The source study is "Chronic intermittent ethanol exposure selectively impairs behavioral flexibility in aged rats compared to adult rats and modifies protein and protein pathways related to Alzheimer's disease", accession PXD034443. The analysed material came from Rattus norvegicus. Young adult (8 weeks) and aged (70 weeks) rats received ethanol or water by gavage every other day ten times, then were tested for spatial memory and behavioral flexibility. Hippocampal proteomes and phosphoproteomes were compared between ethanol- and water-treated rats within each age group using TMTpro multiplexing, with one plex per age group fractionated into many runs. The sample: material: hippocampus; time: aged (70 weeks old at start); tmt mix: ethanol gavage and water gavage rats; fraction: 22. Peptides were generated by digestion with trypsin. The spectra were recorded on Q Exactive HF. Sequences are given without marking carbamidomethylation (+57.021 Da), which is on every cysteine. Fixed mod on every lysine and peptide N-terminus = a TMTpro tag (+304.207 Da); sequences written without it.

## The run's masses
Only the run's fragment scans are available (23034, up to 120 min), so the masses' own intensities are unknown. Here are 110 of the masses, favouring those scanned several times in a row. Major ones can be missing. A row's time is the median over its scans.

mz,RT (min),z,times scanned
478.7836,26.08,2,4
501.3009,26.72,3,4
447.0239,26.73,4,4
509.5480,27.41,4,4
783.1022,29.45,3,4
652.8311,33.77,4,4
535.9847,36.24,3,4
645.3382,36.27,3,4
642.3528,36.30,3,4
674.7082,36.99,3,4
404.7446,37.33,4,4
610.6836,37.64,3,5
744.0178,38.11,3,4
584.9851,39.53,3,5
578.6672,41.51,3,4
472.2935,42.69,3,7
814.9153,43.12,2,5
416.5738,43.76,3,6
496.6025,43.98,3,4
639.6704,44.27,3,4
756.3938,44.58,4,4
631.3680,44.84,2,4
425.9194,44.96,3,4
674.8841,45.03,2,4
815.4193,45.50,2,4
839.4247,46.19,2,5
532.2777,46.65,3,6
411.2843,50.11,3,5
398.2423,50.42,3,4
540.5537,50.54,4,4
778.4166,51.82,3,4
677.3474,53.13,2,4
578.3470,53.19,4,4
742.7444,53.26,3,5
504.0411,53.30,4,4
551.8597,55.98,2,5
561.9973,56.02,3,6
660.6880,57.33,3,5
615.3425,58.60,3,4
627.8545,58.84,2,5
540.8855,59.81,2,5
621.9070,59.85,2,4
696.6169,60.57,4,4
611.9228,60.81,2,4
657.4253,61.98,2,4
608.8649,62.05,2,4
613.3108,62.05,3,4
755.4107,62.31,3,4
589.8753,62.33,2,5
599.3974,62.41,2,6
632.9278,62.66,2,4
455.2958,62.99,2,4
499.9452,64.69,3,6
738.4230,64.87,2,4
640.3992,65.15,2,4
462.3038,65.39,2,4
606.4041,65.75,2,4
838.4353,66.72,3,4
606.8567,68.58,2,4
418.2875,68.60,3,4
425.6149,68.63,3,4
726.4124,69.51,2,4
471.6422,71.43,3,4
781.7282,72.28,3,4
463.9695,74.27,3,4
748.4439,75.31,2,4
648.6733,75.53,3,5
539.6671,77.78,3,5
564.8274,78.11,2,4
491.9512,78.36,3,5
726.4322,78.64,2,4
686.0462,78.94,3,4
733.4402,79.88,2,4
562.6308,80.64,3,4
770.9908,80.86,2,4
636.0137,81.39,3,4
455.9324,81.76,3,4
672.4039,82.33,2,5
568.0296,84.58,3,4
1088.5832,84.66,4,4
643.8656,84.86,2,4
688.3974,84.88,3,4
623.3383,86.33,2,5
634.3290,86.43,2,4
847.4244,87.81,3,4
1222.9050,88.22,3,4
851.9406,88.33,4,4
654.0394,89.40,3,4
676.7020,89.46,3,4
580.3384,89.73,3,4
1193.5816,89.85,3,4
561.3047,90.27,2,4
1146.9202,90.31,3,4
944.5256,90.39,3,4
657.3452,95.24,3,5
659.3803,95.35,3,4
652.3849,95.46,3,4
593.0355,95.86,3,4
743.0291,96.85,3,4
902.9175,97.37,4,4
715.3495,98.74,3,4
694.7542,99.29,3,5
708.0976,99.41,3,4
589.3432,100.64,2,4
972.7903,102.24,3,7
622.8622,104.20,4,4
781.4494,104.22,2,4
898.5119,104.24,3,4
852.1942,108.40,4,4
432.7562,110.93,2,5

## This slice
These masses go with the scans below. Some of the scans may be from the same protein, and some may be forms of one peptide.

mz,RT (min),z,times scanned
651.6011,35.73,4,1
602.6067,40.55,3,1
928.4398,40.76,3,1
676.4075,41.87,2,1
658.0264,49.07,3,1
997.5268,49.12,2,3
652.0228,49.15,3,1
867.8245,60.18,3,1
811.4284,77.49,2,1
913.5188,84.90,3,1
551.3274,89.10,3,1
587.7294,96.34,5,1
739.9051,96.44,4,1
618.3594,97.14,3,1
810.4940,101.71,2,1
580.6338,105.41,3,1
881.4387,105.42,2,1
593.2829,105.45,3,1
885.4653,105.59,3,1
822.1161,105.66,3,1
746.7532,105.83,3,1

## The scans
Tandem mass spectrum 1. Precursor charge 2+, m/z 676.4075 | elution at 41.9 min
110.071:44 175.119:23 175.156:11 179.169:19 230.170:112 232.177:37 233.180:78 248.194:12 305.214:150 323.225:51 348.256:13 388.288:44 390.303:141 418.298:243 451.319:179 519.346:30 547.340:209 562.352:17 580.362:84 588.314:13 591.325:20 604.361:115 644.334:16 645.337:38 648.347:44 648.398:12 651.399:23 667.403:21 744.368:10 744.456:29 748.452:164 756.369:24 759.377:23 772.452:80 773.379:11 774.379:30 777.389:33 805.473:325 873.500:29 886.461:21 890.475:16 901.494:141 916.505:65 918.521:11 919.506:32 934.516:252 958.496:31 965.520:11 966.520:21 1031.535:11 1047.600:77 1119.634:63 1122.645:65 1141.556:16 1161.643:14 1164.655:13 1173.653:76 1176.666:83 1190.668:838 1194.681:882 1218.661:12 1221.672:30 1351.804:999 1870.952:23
Fragment annotation:
305.214 whole tag
390.303 a1
418.298 b1
451.319 y1
519.346 a2
547.340 b2
562.352 y2-H2O
580.362 y2
604.361 b3
651.399 y3
667.403 parent-H2O++
744.456 a5
748.452 y4
772.452 b5
805.473 y5
873.500 a6
901.494 b6
916.505 y6-H2O
934.516 y6
1351.804 parent
Best match: IEGPAEK, probability 0.99
Source protein: Calcium dependent secretion activator 2 (Cadps2, A0A8I6GDI0)

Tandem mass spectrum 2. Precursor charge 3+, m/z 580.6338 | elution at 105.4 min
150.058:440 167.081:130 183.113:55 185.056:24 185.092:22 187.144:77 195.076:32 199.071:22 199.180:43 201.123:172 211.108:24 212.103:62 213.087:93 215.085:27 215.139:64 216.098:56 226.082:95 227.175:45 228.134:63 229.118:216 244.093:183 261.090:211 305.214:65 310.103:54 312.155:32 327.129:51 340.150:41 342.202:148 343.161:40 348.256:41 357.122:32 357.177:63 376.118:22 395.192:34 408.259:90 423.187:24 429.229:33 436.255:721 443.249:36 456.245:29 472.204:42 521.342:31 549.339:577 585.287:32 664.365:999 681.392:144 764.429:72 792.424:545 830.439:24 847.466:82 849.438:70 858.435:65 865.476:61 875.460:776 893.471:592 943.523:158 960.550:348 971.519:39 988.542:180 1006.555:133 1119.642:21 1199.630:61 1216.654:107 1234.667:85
Fragment annotation:
150.058 y1
187.144 internal-TL-CO
199.180 internal-LL-CO
201.123 internal-LD-CO
215.139 internal-TL
216.098 internal-DQ-CO
227.175 internal-LL
228.134 internal-LN
229.118 internal-LD
244.093 internal-DQ
261.090 y2-H2O
305.214 whole tag
342.202 internal-LLD
343.161 internal-DLN
357.177 internal-LDQ
376.118 y3-NH3
408.259 a1
436.255 b1
443.249 internal-TLLD
456.245 internal-LDLN
472.204 internal-DLNE
521.342 a2
549.339 b2
664.365 b3
764.429 a4
792.424 b4
865.476 a5
875.460 b5-H2O
893.471 b5
988.542 b6-H2O
1006.555 b6
1119.642 b7
1216.654 b8-H2O
1234.667 b8
Best match: MLDQTLLDLNEM, probability 0.99
Source protein: Tropomyosin alpha-3 chain (Tpm3, Q63610)

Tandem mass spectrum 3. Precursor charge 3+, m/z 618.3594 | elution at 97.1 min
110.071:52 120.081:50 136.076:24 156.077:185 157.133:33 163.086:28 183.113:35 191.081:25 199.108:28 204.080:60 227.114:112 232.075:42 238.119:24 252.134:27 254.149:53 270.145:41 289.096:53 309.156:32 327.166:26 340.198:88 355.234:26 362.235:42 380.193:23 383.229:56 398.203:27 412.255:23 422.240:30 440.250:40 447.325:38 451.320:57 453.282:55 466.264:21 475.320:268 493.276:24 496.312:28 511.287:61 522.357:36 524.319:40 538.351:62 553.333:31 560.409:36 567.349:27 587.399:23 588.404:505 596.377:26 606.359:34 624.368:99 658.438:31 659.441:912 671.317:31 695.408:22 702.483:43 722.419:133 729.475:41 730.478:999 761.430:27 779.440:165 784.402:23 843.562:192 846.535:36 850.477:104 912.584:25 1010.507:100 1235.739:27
Fragment annotation:
110.071 imm. H
156.077 y1
199.108 internal-PT
204.080 internal-CA-CO
227.114 y2
232.075 internal-CA
252.134 internal-PTA-H2O
270.145 internal-PTA
289.096 internal-CAG
327.166 internal-AGPT
340.198 y3
362.235 b1
383.229 internal-PTAL
447.325 a2
453.282 y4
475.320 b2
496.312 internal-PTALL
524.319 y5
560.409 a3
567.349 internal-PTALLA
588.404 b3
659.441 b4
702.483 a5
722.419 y7
730.478 b5
761.430 y8-H2O
779.440 y8
843.562 b6
850.477 y9
1010.507 y10
Best match: GLIAAICAGPTALLAH, probability 0.99
Source protein: Parkinson disease protein 7 homolog (Park7, O88767)

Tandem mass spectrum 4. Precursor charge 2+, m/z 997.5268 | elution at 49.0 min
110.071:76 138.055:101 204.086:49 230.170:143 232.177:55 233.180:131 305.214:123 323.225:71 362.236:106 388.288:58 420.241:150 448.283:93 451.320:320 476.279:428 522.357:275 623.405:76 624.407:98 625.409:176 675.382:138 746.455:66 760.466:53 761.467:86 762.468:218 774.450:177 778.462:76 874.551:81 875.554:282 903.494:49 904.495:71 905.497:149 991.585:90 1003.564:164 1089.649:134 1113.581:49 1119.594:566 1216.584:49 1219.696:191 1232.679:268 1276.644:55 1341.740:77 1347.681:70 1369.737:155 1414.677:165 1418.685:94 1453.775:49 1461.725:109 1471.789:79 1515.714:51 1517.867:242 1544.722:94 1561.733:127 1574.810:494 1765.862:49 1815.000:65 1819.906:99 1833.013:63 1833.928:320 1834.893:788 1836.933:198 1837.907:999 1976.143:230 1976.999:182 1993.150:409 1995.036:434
Fragment annotation: no ion series assigned
Best match: no reliable match

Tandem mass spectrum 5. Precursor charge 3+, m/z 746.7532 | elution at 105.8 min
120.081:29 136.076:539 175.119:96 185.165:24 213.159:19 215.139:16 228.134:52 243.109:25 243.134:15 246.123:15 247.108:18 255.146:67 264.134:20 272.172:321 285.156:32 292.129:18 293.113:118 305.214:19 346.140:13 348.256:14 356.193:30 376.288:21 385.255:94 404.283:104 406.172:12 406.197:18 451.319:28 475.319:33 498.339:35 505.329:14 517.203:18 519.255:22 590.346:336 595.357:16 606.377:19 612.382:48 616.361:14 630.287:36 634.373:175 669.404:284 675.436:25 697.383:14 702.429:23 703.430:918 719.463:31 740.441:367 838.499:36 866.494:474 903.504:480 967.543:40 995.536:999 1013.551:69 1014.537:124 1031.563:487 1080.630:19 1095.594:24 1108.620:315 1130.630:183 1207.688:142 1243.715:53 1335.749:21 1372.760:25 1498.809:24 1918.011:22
Fragment annotation:
136.076 imm. Y
175.119 y1
185.165 internal-LV-CO
213.159 internal-LV
215.139 internal-EL-CO
228.134 internal-VQ
243.109 internal-AGN
243.134 internal-EL
255.146 y2-NH3
264.134 internal-QY-CO
272.172 y2
285.156 internal-GNI
292.129 internal-QY
293.113 internal-YE
305.214 whole tag
356.193 internal-AGNI
376.288 a1
385.255 y3
404.283 b1
406.172 internal-YAGN
406.197 internal-LYE
475.319 b2
498.339 y4
590.346 b3
595.357 y5-NH3
612.382 y5
669.404 y6
675.436 a4
703.430 b4
740.441 y7
838.499 a5
866.494 b5
903.504 y8
967.543 a6
995.536 b6
1014.537 y9-NH3
1031.563 y9
1080.630 a7
1108.620 b7
1130.630 y10
1207.688 b8
1243.715 y11
1335.749 b9
1372.760 y12
1498.809 b10
Best match: VADLYELVQYAGNIIPR, probability 0.99
Source protein: Vacuolar protein sorting-associated protein 35 (Vps35, A0A8I6AI89)

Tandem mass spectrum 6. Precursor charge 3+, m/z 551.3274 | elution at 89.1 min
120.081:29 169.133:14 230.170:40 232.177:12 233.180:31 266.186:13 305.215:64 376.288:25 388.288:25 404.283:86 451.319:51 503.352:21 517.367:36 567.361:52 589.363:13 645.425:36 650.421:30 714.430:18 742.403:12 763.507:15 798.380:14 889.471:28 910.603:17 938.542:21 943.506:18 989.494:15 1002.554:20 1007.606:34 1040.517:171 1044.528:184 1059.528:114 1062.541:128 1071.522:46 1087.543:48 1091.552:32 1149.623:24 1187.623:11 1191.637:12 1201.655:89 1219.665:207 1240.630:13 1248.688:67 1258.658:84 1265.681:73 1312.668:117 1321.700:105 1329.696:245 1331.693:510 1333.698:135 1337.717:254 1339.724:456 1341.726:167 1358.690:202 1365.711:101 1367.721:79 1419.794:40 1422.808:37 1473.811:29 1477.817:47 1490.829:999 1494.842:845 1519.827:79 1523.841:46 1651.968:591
Fragment annotation:
120.081 imm. F
305.215 whole tag
376.288 a1
404.283 b1
451.319 y1
503.352 b2
650.421 b3
742.403 y4
763.507 b4
889.471 y5
1002.554 y6
1149.623 y7
1201.655 b8
1248.688 y8
1651.968 parent
Best match: VVFIFGPDK, carrying a sodium ion in place of a proton (+21.982 Da) at an undetermined site, probability 0.40; anything else, probability 0.60
Source protein: Peroxiredoxin-6 (Prdx6, O35244), if the peptide is right

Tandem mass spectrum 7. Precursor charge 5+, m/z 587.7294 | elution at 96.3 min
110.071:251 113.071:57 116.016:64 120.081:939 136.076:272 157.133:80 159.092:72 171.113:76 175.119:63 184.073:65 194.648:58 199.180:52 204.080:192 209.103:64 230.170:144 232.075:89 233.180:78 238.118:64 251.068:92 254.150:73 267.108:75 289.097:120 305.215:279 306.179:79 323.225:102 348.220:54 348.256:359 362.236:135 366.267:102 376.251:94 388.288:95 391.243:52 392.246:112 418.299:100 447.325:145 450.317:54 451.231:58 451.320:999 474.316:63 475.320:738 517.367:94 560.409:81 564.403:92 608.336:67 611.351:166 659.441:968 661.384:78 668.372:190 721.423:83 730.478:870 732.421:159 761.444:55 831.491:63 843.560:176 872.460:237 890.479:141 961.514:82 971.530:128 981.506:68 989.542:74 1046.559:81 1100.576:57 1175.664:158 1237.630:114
Against scan 3, this peptide measures about 1081.55 Da heavier. Shared peaks include scan 3's b1, b2, b4, b5 and b6. Shifted by that mass: that scan's y1 to 1237.630 (y8 here).
Fragment annotation:
110.071 imm. H
120.081 imm. F
204.080 internal-CA-CO
209.103 internal-AH
232.075 internal-CA
267.108 internal-HE
289.097 internal-CAG
305.215 whole tag
306.179 y2++
362.236 b1
447.325 a2
451.231 internal-LAHE
451.320 y1
475.320 b2
560.409 a3
611.351 y2
659.441 b4
668.372 y3
730.478 b5
843.560 b6
872.460 y5
971.530 y6
1100.576 y7
1237.630 y8
Best match: GLIAAICAGPTALLAHEVGFGCK, probability 0.99
Source protein: Parkinson disease protein 7 homolog (Park7, O88767)

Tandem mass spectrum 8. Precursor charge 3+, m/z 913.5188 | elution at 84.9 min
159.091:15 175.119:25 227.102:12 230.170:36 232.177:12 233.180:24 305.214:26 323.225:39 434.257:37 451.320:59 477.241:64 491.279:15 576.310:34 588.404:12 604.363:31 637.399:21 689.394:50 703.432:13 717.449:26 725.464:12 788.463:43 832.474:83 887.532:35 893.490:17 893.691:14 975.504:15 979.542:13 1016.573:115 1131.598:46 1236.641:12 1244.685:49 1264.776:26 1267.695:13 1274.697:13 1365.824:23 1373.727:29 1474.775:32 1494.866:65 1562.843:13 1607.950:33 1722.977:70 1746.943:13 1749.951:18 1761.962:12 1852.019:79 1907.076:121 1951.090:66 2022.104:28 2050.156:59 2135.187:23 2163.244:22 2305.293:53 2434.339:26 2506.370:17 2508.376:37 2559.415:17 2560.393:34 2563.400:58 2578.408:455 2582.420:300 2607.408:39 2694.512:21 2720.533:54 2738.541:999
Fragment annotation:
175.119 y1
305.214 whole tag
434.257 b1
477.241 y5
491.279 b2
576.310 y6
604.363 b3
689.394 y7
717.449 b4
788.463 y8
832.474 b5
887.532 y9
1016.573 y10
1131.598 y11
1244.685 y12
1264.776 b6
1365.824 b7
1373.727 y13
1474.775 y14
1494.866 b8
1607.950 b9
1722.977 b10
1852.019 b11
1907.076 y15
1951.090 b12
2022.104 y16
2050.156 b13
2135.187 y17
2163.244 b14
2305.293 y19
2738.541 parent
Best match: EGLLDKTEIDEVVLVGGSTR, probability 0.99
Source protein: Heat shock 70 kDa protein 13 (Hspa13, O35162)

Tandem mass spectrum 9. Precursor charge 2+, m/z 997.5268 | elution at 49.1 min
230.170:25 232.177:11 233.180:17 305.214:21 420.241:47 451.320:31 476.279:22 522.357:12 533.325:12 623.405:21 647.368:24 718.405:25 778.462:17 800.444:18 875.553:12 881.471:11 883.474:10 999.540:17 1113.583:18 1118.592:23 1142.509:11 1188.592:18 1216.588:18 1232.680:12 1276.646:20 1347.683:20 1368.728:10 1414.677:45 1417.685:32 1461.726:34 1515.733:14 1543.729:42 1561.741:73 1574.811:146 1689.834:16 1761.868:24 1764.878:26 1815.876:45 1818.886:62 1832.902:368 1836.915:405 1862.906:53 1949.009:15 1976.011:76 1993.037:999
Fragment annotation: no ion series assigned
Best match: none found

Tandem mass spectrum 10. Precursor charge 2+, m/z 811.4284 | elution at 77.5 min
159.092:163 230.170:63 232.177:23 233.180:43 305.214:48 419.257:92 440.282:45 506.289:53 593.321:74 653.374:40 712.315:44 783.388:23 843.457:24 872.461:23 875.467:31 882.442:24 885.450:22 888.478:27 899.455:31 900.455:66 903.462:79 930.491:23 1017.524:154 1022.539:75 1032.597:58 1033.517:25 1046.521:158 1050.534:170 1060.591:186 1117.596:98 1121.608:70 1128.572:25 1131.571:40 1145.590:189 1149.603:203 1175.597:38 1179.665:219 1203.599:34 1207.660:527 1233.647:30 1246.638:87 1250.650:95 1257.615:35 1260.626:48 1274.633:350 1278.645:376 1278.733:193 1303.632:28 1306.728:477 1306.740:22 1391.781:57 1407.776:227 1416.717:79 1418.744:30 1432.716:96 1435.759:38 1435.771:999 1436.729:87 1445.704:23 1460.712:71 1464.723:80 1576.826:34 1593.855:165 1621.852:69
Fragment annotation: no ion series assigned
Best match: no confident match

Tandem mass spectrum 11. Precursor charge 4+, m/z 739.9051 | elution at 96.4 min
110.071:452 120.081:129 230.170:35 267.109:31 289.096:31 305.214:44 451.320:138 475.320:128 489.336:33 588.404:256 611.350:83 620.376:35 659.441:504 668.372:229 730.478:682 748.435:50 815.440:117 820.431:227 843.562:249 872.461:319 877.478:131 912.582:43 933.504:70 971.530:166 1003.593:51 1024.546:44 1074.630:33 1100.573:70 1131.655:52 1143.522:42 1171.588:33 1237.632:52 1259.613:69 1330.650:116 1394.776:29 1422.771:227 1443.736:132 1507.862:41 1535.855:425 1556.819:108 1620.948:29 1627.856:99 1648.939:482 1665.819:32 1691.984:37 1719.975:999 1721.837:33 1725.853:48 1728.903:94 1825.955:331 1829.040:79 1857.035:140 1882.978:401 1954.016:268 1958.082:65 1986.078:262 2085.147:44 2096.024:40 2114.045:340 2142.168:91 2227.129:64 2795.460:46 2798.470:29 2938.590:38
Fragment annotation: no ion series assigned
Best match: unknown

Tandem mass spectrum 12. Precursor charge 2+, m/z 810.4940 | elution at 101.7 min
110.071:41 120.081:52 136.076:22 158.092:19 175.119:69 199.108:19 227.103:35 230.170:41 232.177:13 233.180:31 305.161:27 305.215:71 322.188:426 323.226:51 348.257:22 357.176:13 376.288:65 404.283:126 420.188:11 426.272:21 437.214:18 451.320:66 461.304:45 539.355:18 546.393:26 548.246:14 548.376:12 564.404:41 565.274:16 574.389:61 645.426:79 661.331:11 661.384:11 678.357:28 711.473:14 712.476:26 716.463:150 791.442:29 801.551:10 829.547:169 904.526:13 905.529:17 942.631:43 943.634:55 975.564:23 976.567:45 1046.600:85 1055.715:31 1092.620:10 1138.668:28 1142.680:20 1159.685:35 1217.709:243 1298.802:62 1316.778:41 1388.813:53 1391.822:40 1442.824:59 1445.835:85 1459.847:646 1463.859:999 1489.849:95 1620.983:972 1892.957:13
Fragment annotation:
120.081 imm. F
158.092 y1-NH3
175.119 y1
305.161 y2-NH3
305.215 whole tag
322.188 y2
357.176 internal-IQD
376.288 a1
404.283 b1
420.188 y3-NH3
437.214 y3
461.304 b2
546.393 a3
548.246 y4-NH3
565.274 y4
574.389 b3
645.426 b4
661.331 y5-NH3
678.357 y5
716.463 b5
791.442 y6
801.551 a6
829.547 b6
904.526 y7
942.631 b7
975.564 y8
1046.600 y9
1055.715 b8
1159.685 y10
1298.802 b10
Best match: VGLAALIIQDFR, probability 0.99
Source protein: Probable arginine--tRNA ligase, mitochondrial (Rars2, B0BNA3)

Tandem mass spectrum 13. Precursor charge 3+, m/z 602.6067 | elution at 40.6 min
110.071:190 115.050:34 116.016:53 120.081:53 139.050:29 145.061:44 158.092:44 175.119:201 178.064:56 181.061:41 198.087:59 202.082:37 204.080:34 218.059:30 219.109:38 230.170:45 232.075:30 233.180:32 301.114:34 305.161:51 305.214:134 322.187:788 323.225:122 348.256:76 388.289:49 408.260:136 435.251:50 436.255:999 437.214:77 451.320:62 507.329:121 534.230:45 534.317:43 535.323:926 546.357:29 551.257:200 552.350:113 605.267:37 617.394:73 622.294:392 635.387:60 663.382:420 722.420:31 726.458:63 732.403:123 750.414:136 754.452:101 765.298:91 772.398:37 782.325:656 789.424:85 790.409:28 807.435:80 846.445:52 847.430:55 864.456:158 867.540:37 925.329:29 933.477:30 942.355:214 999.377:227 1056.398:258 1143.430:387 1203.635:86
Fragment annotation:
115.050 internal-GG
120.081 imm. F
145.061 internal-SG
158.092 y1-NH3
175.119 y1
202.082 internal-SGG
204.080 internal-CA-CO
218.059 internal-GC
219.109 y3++
232.075 internal-CA
301.114 internal-AND
305.161 y2-NH3
305.214 whole tag
322.187 y2
408.260 a1
436.255 b1
437.214 y3
507.329 a2
534.230 y4-NH3
535.323 b2
551.257 y4
605.267 y5-NH3
622.294 y5
635.387 a3
663.382 b3
722.420 a4
732.403 b4-H2O
750.414 b4
765.298 y6-NH3
782.325 y6
789.424 b5-H2O
790.409 b5-NH3
807.435 b5
846.445 b6-H2O
847.430 b6-NH3
864.456 b6
925.329 y7-NH3
942.355 y7
999.377 y8
1056.398 y9
1143.430 y10
Best match: MVQSGGCCANDFR, probability 0.99
Source protein: Calcium dependent secretion activator 2 (Cadps2, A0A8I6GDI0)

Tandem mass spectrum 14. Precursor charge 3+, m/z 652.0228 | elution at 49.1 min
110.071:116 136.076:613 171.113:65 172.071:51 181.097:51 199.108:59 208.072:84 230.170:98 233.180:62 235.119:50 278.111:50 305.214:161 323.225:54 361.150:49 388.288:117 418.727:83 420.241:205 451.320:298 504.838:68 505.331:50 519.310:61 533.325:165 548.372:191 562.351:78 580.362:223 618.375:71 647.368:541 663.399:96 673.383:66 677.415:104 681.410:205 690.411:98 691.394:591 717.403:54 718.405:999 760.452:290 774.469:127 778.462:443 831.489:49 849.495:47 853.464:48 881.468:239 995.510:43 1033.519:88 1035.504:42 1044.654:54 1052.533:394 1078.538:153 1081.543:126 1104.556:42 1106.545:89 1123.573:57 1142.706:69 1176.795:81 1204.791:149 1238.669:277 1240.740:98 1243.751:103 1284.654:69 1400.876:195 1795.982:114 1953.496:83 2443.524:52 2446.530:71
Fragment annotation: no ion series assigned
Best match: not identified

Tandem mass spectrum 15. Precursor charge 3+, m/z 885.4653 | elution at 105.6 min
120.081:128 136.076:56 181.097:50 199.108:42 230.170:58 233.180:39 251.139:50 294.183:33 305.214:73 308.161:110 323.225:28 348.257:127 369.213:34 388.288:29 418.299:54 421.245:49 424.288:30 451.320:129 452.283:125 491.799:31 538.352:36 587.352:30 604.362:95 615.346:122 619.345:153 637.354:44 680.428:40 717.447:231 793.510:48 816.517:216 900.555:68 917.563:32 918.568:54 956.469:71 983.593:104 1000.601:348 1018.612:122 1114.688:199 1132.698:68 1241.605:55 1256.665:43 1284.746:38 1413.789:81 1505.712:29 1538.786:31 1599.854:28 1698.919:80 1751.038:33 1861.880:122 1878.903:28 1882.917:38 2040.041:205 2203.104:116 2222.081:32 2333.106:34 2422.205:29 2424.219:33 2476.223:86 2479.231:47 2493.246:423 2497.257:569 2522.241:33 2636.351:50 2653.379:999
Fragment annotation:
120.081 imm. F
136.076 imm. Y
305.214 whole tag
424.288 a1
451.320 y1
452.283 b1
587.352 a2
615.346 b2
680.428 y3
793.510 y4
956.469 b5
1241.605 b8
1284.746 y8
1413.789 y9
1599.854 y11
1698.919 y12
1861.880 b13
2040.041 y15
2203.104 y16
Best match: FYPEDVADELIQDITQK + a sodium ion in place of a proton (+21.982 Da) (site open), probability 0.90
Source protein: Ezrin (Ezr, P31977)

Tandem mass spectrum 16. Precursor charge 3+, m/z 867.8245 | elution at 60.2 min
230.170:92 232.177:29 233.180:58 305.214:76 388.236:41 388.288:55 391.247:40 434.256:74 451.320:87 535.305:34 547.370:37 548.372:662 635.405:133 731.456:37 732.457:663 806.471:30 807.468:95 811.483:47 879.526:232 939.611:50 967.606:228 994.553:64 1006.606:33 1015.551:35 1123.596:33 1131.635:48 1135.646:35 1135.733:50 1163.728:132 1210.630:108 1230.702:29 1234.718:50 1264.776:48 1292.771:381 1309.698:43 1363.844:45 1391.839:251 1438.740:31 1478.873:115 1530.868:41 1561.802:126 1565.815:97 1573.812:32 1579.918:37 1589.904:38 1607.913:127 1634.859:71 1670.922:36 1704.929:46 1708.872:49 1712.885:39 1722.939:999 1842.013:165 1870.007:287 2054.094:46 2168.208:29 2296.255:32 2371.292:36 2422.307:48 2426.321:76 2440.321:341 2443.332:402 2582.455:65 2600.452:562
Fragment annotation:
305.214 whole tag
434.256 b1
451.320 y1
535.305 b2
548.372 y2
635.405 y3
732.457 y4
879.526 y5
939.611 a3
967.606 b3
994.553 y6
1123.596 y7
1135.733 a5
1163.728 b5
1210.630 y8
1264.776 a6
1292.771 b6
1309.698 y9
1363.844 a7
1391.839 b7
1438.740 y10
1478.873 b8
1579.918 a9
1589.904 b9-H2O
1607.913 b9
1634.859 y12
1704.929 b10-H2O
1722.939 b10
1842.013 a11
1870.007 b11
2054.094 b13
2168.208 y14
Best match: ETKPVEVSEDFPSPK, probability 0.99
Source protein: Dpy-19 like C-mannosyltransferase 3 (Dpy19l3, D4A9G5)

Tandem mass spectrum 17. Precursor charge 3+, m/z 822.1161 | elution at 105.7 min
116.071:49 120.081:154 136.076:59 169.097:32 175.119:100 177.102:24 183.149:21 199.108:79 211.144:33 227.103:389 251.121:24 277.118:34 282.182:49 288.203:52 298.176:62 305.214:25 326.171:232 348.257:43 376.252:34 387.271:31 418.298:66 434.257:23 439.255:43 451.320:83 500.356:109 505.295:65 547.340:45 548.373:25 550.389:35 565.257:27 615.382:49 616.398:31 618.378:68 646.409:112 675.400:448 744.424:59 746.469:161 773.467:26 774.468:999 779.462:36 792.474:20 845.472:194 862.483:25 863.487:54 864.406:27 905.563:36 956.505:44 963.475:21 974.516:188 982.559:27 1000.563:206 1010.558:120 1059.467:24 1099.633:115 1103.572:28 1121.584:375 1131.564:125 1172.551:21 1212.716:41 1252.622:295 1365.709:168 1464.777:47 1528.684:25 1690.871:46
Fragment annotation:
120.081 imm. F
175.119 y1
199.108 internal-PE-CO
227.103 internal-PE
277.118 internal-FE
288.203 y2
305.214 whole tag
326.171 internal-VPE
348.257 a1
376.252 b1
387.271 y3
439.255 internal-PEVL
500.356 y4
505.295 b2
615.382 y5
618.378 b3
675.400 b4
744.424 y6
746.469 a5
774.468 b5
845.472 y7
956.505 y8-H2O
974.516 y8
982.559 b7-H2O
1000.563 b7
1099.633 b8
1103.572 y9-H2O
1121.584 y9
1212.716 b9
1252.622 y10
1365.709 y11
1464.777 y12
1690.871 y14
Best match: AELGVPEVLMFETEDLVLR, probability 0.99
Source protein: Growth arrest-specific 2 like 1 (Predicted), isoform CRA_b (Gas2l1, A6IKK5)

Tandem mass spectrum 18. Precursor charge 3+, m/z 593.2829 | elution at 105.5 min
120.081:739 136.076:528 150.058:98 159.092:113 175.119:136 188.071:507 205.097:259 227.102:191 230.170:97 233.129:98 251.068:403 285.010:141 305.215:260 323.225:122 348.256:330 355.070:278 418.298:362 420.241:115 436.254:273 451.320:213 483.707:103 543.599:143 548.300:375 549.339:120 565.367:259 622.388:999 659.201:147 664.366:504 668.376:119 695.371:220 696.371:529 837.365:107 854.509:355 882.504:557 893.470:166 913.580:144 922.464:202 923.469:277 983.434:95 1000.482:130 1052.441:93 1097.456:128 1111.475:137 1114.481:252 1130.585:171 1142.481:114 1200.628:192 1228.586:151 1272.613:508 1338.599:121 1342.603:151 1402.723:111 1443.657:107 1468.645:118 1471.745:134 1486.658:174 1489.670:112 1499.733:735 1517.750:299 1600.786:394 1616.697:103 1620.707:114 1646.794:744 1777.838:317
Relative to scan 2, this peptide measures about 37.95 Da heavier. Recurring here: scan 2's b1, b2, b3, b5 and y1. Shifted by that mass: that scan's b8 to 1272.613.
Fragment annotation:
150.058 y1
305.215 whole tag
436.254 b1
549.339 b2
659.201 y5
664.366 b3
893.470 b5
1097.456 y9-NH3
1114.481 y9
1272.613 b8
1471.745 a10
1499.733 b10
1777.838 parent
Best match: MLDQTLLDLNEM and a calcium ion in place of two protons (+37.947 Da), position not fixed by the fragments, probability 0.90
Source protein: Tropomyosin alpha-3 chain (Tpm3, Q63610)

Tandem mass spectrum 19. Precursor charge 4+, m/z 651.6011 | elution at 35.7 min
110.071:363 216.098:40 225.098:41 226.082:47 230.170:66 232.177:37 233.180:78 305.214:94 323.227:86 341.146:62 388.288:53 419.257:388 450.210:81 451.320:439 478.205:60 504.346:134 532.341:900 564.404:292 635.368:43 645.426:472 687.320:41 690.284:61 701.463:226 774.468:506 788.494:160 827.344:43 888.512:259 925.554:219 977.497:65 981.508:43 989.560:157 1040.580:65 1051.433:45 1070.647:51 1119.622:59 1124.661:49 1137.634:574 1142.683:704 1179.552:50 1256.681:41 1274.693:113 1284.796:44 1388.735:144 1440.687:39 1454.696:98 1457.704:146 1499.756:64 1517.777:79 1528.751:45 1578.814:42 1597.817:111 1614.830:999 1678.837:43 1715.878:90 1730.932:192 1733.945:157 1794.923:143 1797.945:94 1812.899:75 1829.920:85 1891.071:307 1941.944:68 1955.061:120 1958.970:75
Fragment annotation:
110.071 imm. H
216.098 internal-NT
225.098 internal-HS
305.214 whole tag
341.146 internal-PEN
419.257 b1
451.320 y1
478.205 internal-PENH
504.346 a2
532.341 b2
564.404 y2
645.426 b3
687.320 internal-PDHSHL
690.284 internal-PENHPD
701.463 y3
774.468 b4
788.494 y4
888.512 b5
925.554 y5
989.560 b6
1040.580 y6
1119.622 y7-H2O
1137.634 y7
1256.681 y8-H2O
1274.693 y8
1388.735 y9
1499.756 y10-H2O
1517.777 y10
1597.817 y11-NH3
1614.830 y11
1678.837 b12
1715.878 y12
1812.899 y13-NH3
1829.920 y13
1941.944 y14-NH3
1958.970 y14
Best match: NILENTPENHPDHSHLK, probability 0.99
Source protein: Intersectin-1 (Itsn1, Q9WVE9)

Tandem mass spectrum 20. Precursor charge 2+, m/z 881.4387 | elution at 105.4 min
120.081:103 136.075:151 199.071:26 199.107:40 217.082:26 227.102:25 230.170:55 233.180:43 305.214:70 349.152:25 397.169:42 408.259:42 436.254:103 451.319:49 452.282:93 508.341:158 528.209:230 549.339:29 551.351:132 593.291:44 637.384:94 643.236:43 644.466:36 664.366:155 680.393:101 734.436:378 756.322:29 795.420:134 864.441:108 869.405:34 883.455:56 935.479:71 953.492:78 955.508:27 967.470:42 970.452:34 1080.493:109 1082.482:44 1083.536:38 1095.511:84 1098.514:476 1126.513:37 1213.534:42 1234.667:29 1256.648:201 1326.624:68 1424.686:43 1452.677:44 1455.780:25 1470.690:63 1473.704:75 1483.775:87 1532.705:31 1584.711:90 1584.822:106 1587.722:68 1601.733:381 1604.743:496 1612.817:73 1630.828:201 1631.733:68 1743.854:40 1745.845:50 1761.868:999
Relative to scan 2, this peptide measures about 21.98 Da heavier. Shared peaks include that scan's b1, b2 and b3. Moved by the same mass: scan 2's b8 to 1256.648.
Fragment annotation:
305.214 whole tag
408.259 a1
436.254 b1
549.339 b2
643.236 y5
664.366 b3
756.322 y6
869.405 y7
970.452 y8
1080.493 y9-H2O
1098.514 y9
1213.534 y10
1256.648 b8
1326.624 y11
1455.780 a10
1483.775 b10
1584.822 a11
1612.817 b11
1761.868 parent
Best match: MLDQTLLDLNEM + a sodium ion in place of a proton (+21.982 Da) (site open), probability 0.90
Source protein: Tropomyosin alpha-3 chain (Tpm3, Q63610)

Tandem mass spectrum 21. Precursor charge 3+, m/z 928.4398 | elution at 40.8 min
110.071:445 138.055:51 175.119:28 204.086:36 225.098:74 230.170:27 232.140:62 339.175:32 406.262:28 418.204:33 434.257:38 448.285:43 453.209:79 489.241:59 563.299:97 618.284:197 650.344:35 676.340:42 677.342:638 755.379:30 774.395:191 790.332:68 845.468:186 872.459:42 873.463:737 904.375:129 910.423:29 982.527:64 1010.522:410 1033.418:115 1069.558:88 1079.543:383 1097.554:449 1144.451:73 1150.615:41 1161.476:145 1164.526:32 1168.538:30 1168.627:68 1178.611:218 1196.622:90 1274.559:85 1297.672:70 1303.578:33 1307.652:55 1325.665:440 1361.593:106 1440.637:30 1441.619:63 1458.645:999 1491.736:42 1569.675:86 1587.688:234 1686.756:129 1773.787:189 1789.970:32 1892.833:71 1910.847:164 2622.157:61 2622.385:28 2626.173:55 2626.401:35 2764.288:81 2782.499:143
Fragment annotation:
110.071 imm. H
175.119 y1
225.098 internal-HS
232.140 y2
406.262 a1
418.204 y4
434.257 b1
453.209 internal-HSVE
489.241 y5
563.299 b2
618.284 y6
677.342 b3
755.379 b11++
774.395 b4
790.332 y8
845.468 a5
873.463 b5
904.375 y9
982.527 a6
1010.522 b6
1033.418 y10
1069.558 a7
1079.543 b7-H2O
1097.554 b7
1144.451 y11-NH3
1161.476 y11
1168.627 a8
1178.611 b8-H2O
1196.622 b8
1274.559 y12
1297.672 a9
1307.652 b9-H2O
1325.665 b9
1361.593 y13
1440.637 y14-H2O
1441.619 y14-NH3
1458.645 y14
1491.736 b11-H2O
1569.675 y15-H2O
1587.688 y15
1686.756 y16
1773.787 y17
1892.833 y18-H2O
1910.847 y18
Best match: EENPVHSVEPSIQENGDEAGEGR, probability 0.99
Source protein: Vigilin (Hdlbp, Q9Z1A6)

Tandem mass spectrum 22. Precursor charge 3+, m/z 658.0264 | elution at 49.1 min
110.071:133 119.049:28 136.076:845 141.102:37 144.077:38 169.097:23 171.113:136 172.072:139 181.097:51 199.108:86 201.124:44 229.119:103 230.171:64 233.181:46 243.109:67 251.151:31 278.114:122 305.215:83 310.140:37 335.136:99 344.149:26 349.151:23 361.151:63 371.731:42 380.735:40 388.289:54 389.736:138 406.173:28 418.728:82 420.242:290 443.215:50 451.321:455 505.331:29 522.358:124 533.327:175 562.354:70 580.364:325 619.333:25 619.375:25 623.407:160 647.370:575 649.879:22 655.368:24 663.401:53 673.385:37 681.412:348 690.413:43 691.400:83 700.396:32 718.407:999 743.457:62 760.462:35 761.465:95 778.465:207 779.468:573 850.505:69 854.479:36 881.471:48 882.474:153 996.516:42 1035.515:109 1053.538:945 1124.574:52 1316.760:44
Fragment annotation:
136.076 imm. Y
141.102 internal-AP-CO
144.077 internal-NG-CO
169.097 internal-AP
171.113 internal-PT-CO
172.072 internal-NG
181.097 internal-PT-H2O
199.108 internal-PT
243.109 internal-NGA
278.114 internal-YN
305.215 whole tag
335.136 internal-YNG
349.151 internal-NAY
380.735 y4-H2O++
389.736 y4++
406.173 internal-AYNG
420.242 b1
451.321 y1
505.331 a2
533.327 b2
562.354 y2-H2O
580.364 y2
619.375 a3
647.370 b3
663.401 y3-H2O
681.412 y3
690.413 a4
700.396 b4-H2O
718.407 b4
778.465 y4
881.471 b5
1035.515 b7-NH3
Best match: DINAYNGAAPTEK, probability 0.99
Source protein: Peroxiredoxin-6 (Prdx6, O35244)

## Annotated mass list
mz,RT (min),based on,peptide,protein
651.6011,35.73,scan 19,NILENTPENHPDHSHLK,Itsn1
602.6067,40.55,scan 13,MVQSGGCCANDFR,Cadps2
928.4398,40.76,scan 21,EENPVHSVEPSIQENGDEAGEGR,Hdlbp
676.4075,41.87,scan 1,IEGPAEK,Cadps2
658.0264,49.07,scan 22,DINAYNGAAPTEK,Prdx6
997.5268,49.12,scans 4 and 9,no label,-
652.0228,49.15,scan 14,no label,-
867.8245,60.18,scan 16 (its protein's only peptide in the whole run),ETKPVEVSEDFPSPK,Dpy19l3 (rests on one peptide)
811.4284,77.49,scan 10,no label,-
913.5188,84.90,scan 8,EGLLDKTEIDEVVLVGGSTR,Hspa13
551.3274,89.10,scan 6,VVFIFGPDK with a sodium ion in place of a proton (+21.982 Da); the site is not settled (only a guess),"Prdx6, if the peptide is right"
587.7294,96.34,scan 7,GLIAAICAGPTALLAHEVGFGCK,Park7
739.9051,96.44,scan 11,no label,-
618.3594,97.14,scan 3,GLIAAICAGPTALLAH,Park7
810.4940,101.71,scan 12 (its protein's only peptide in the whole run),VGLAALIIQDFR,Rars2 (rests on one peptide)
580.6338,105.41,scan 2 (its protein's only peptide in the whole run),MLDQTLLDLNEM,Tpm3 (rests on one peptide)
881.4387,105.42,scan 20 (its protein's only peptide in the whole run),MLDQTLLDLNEM + a sodium ion in place of a proton (+21.982 Da) (site open),Tpm3 (rests on one peptide)
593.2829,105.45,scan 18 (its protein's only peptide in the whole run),MLDQTLLDLNEM with a calcium ion in place of two protons (+37.947 Da) (unlocalised),Tpm3 (rests on one peptide)
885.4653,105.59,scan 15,"FYPEDVADELIQDITQK plus a sodium ion in place of a proton (+21.982 Da), site not determined",Ezr
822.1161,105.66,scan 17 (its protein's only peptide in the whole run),AELGVPEVLMFETEDLVLR,Gas2l1 (rests on one peptide)
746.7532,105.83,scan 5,VADLYELVQYAGNIIPR,Vps35

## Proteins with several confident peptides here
- Scans 1 and 13: 2 peptides of Calcium dependent secretion activator 2 (Cadps2, A0A8I6GDI0). These scans cover residues 165-177 and 828-834 of its 1307 residues.
- Scans 3 and 7: 2 peptides of Parkinson disease protein 7 homolog (Park7, O88767). These scans cover residues 100-122 of its 189 residues.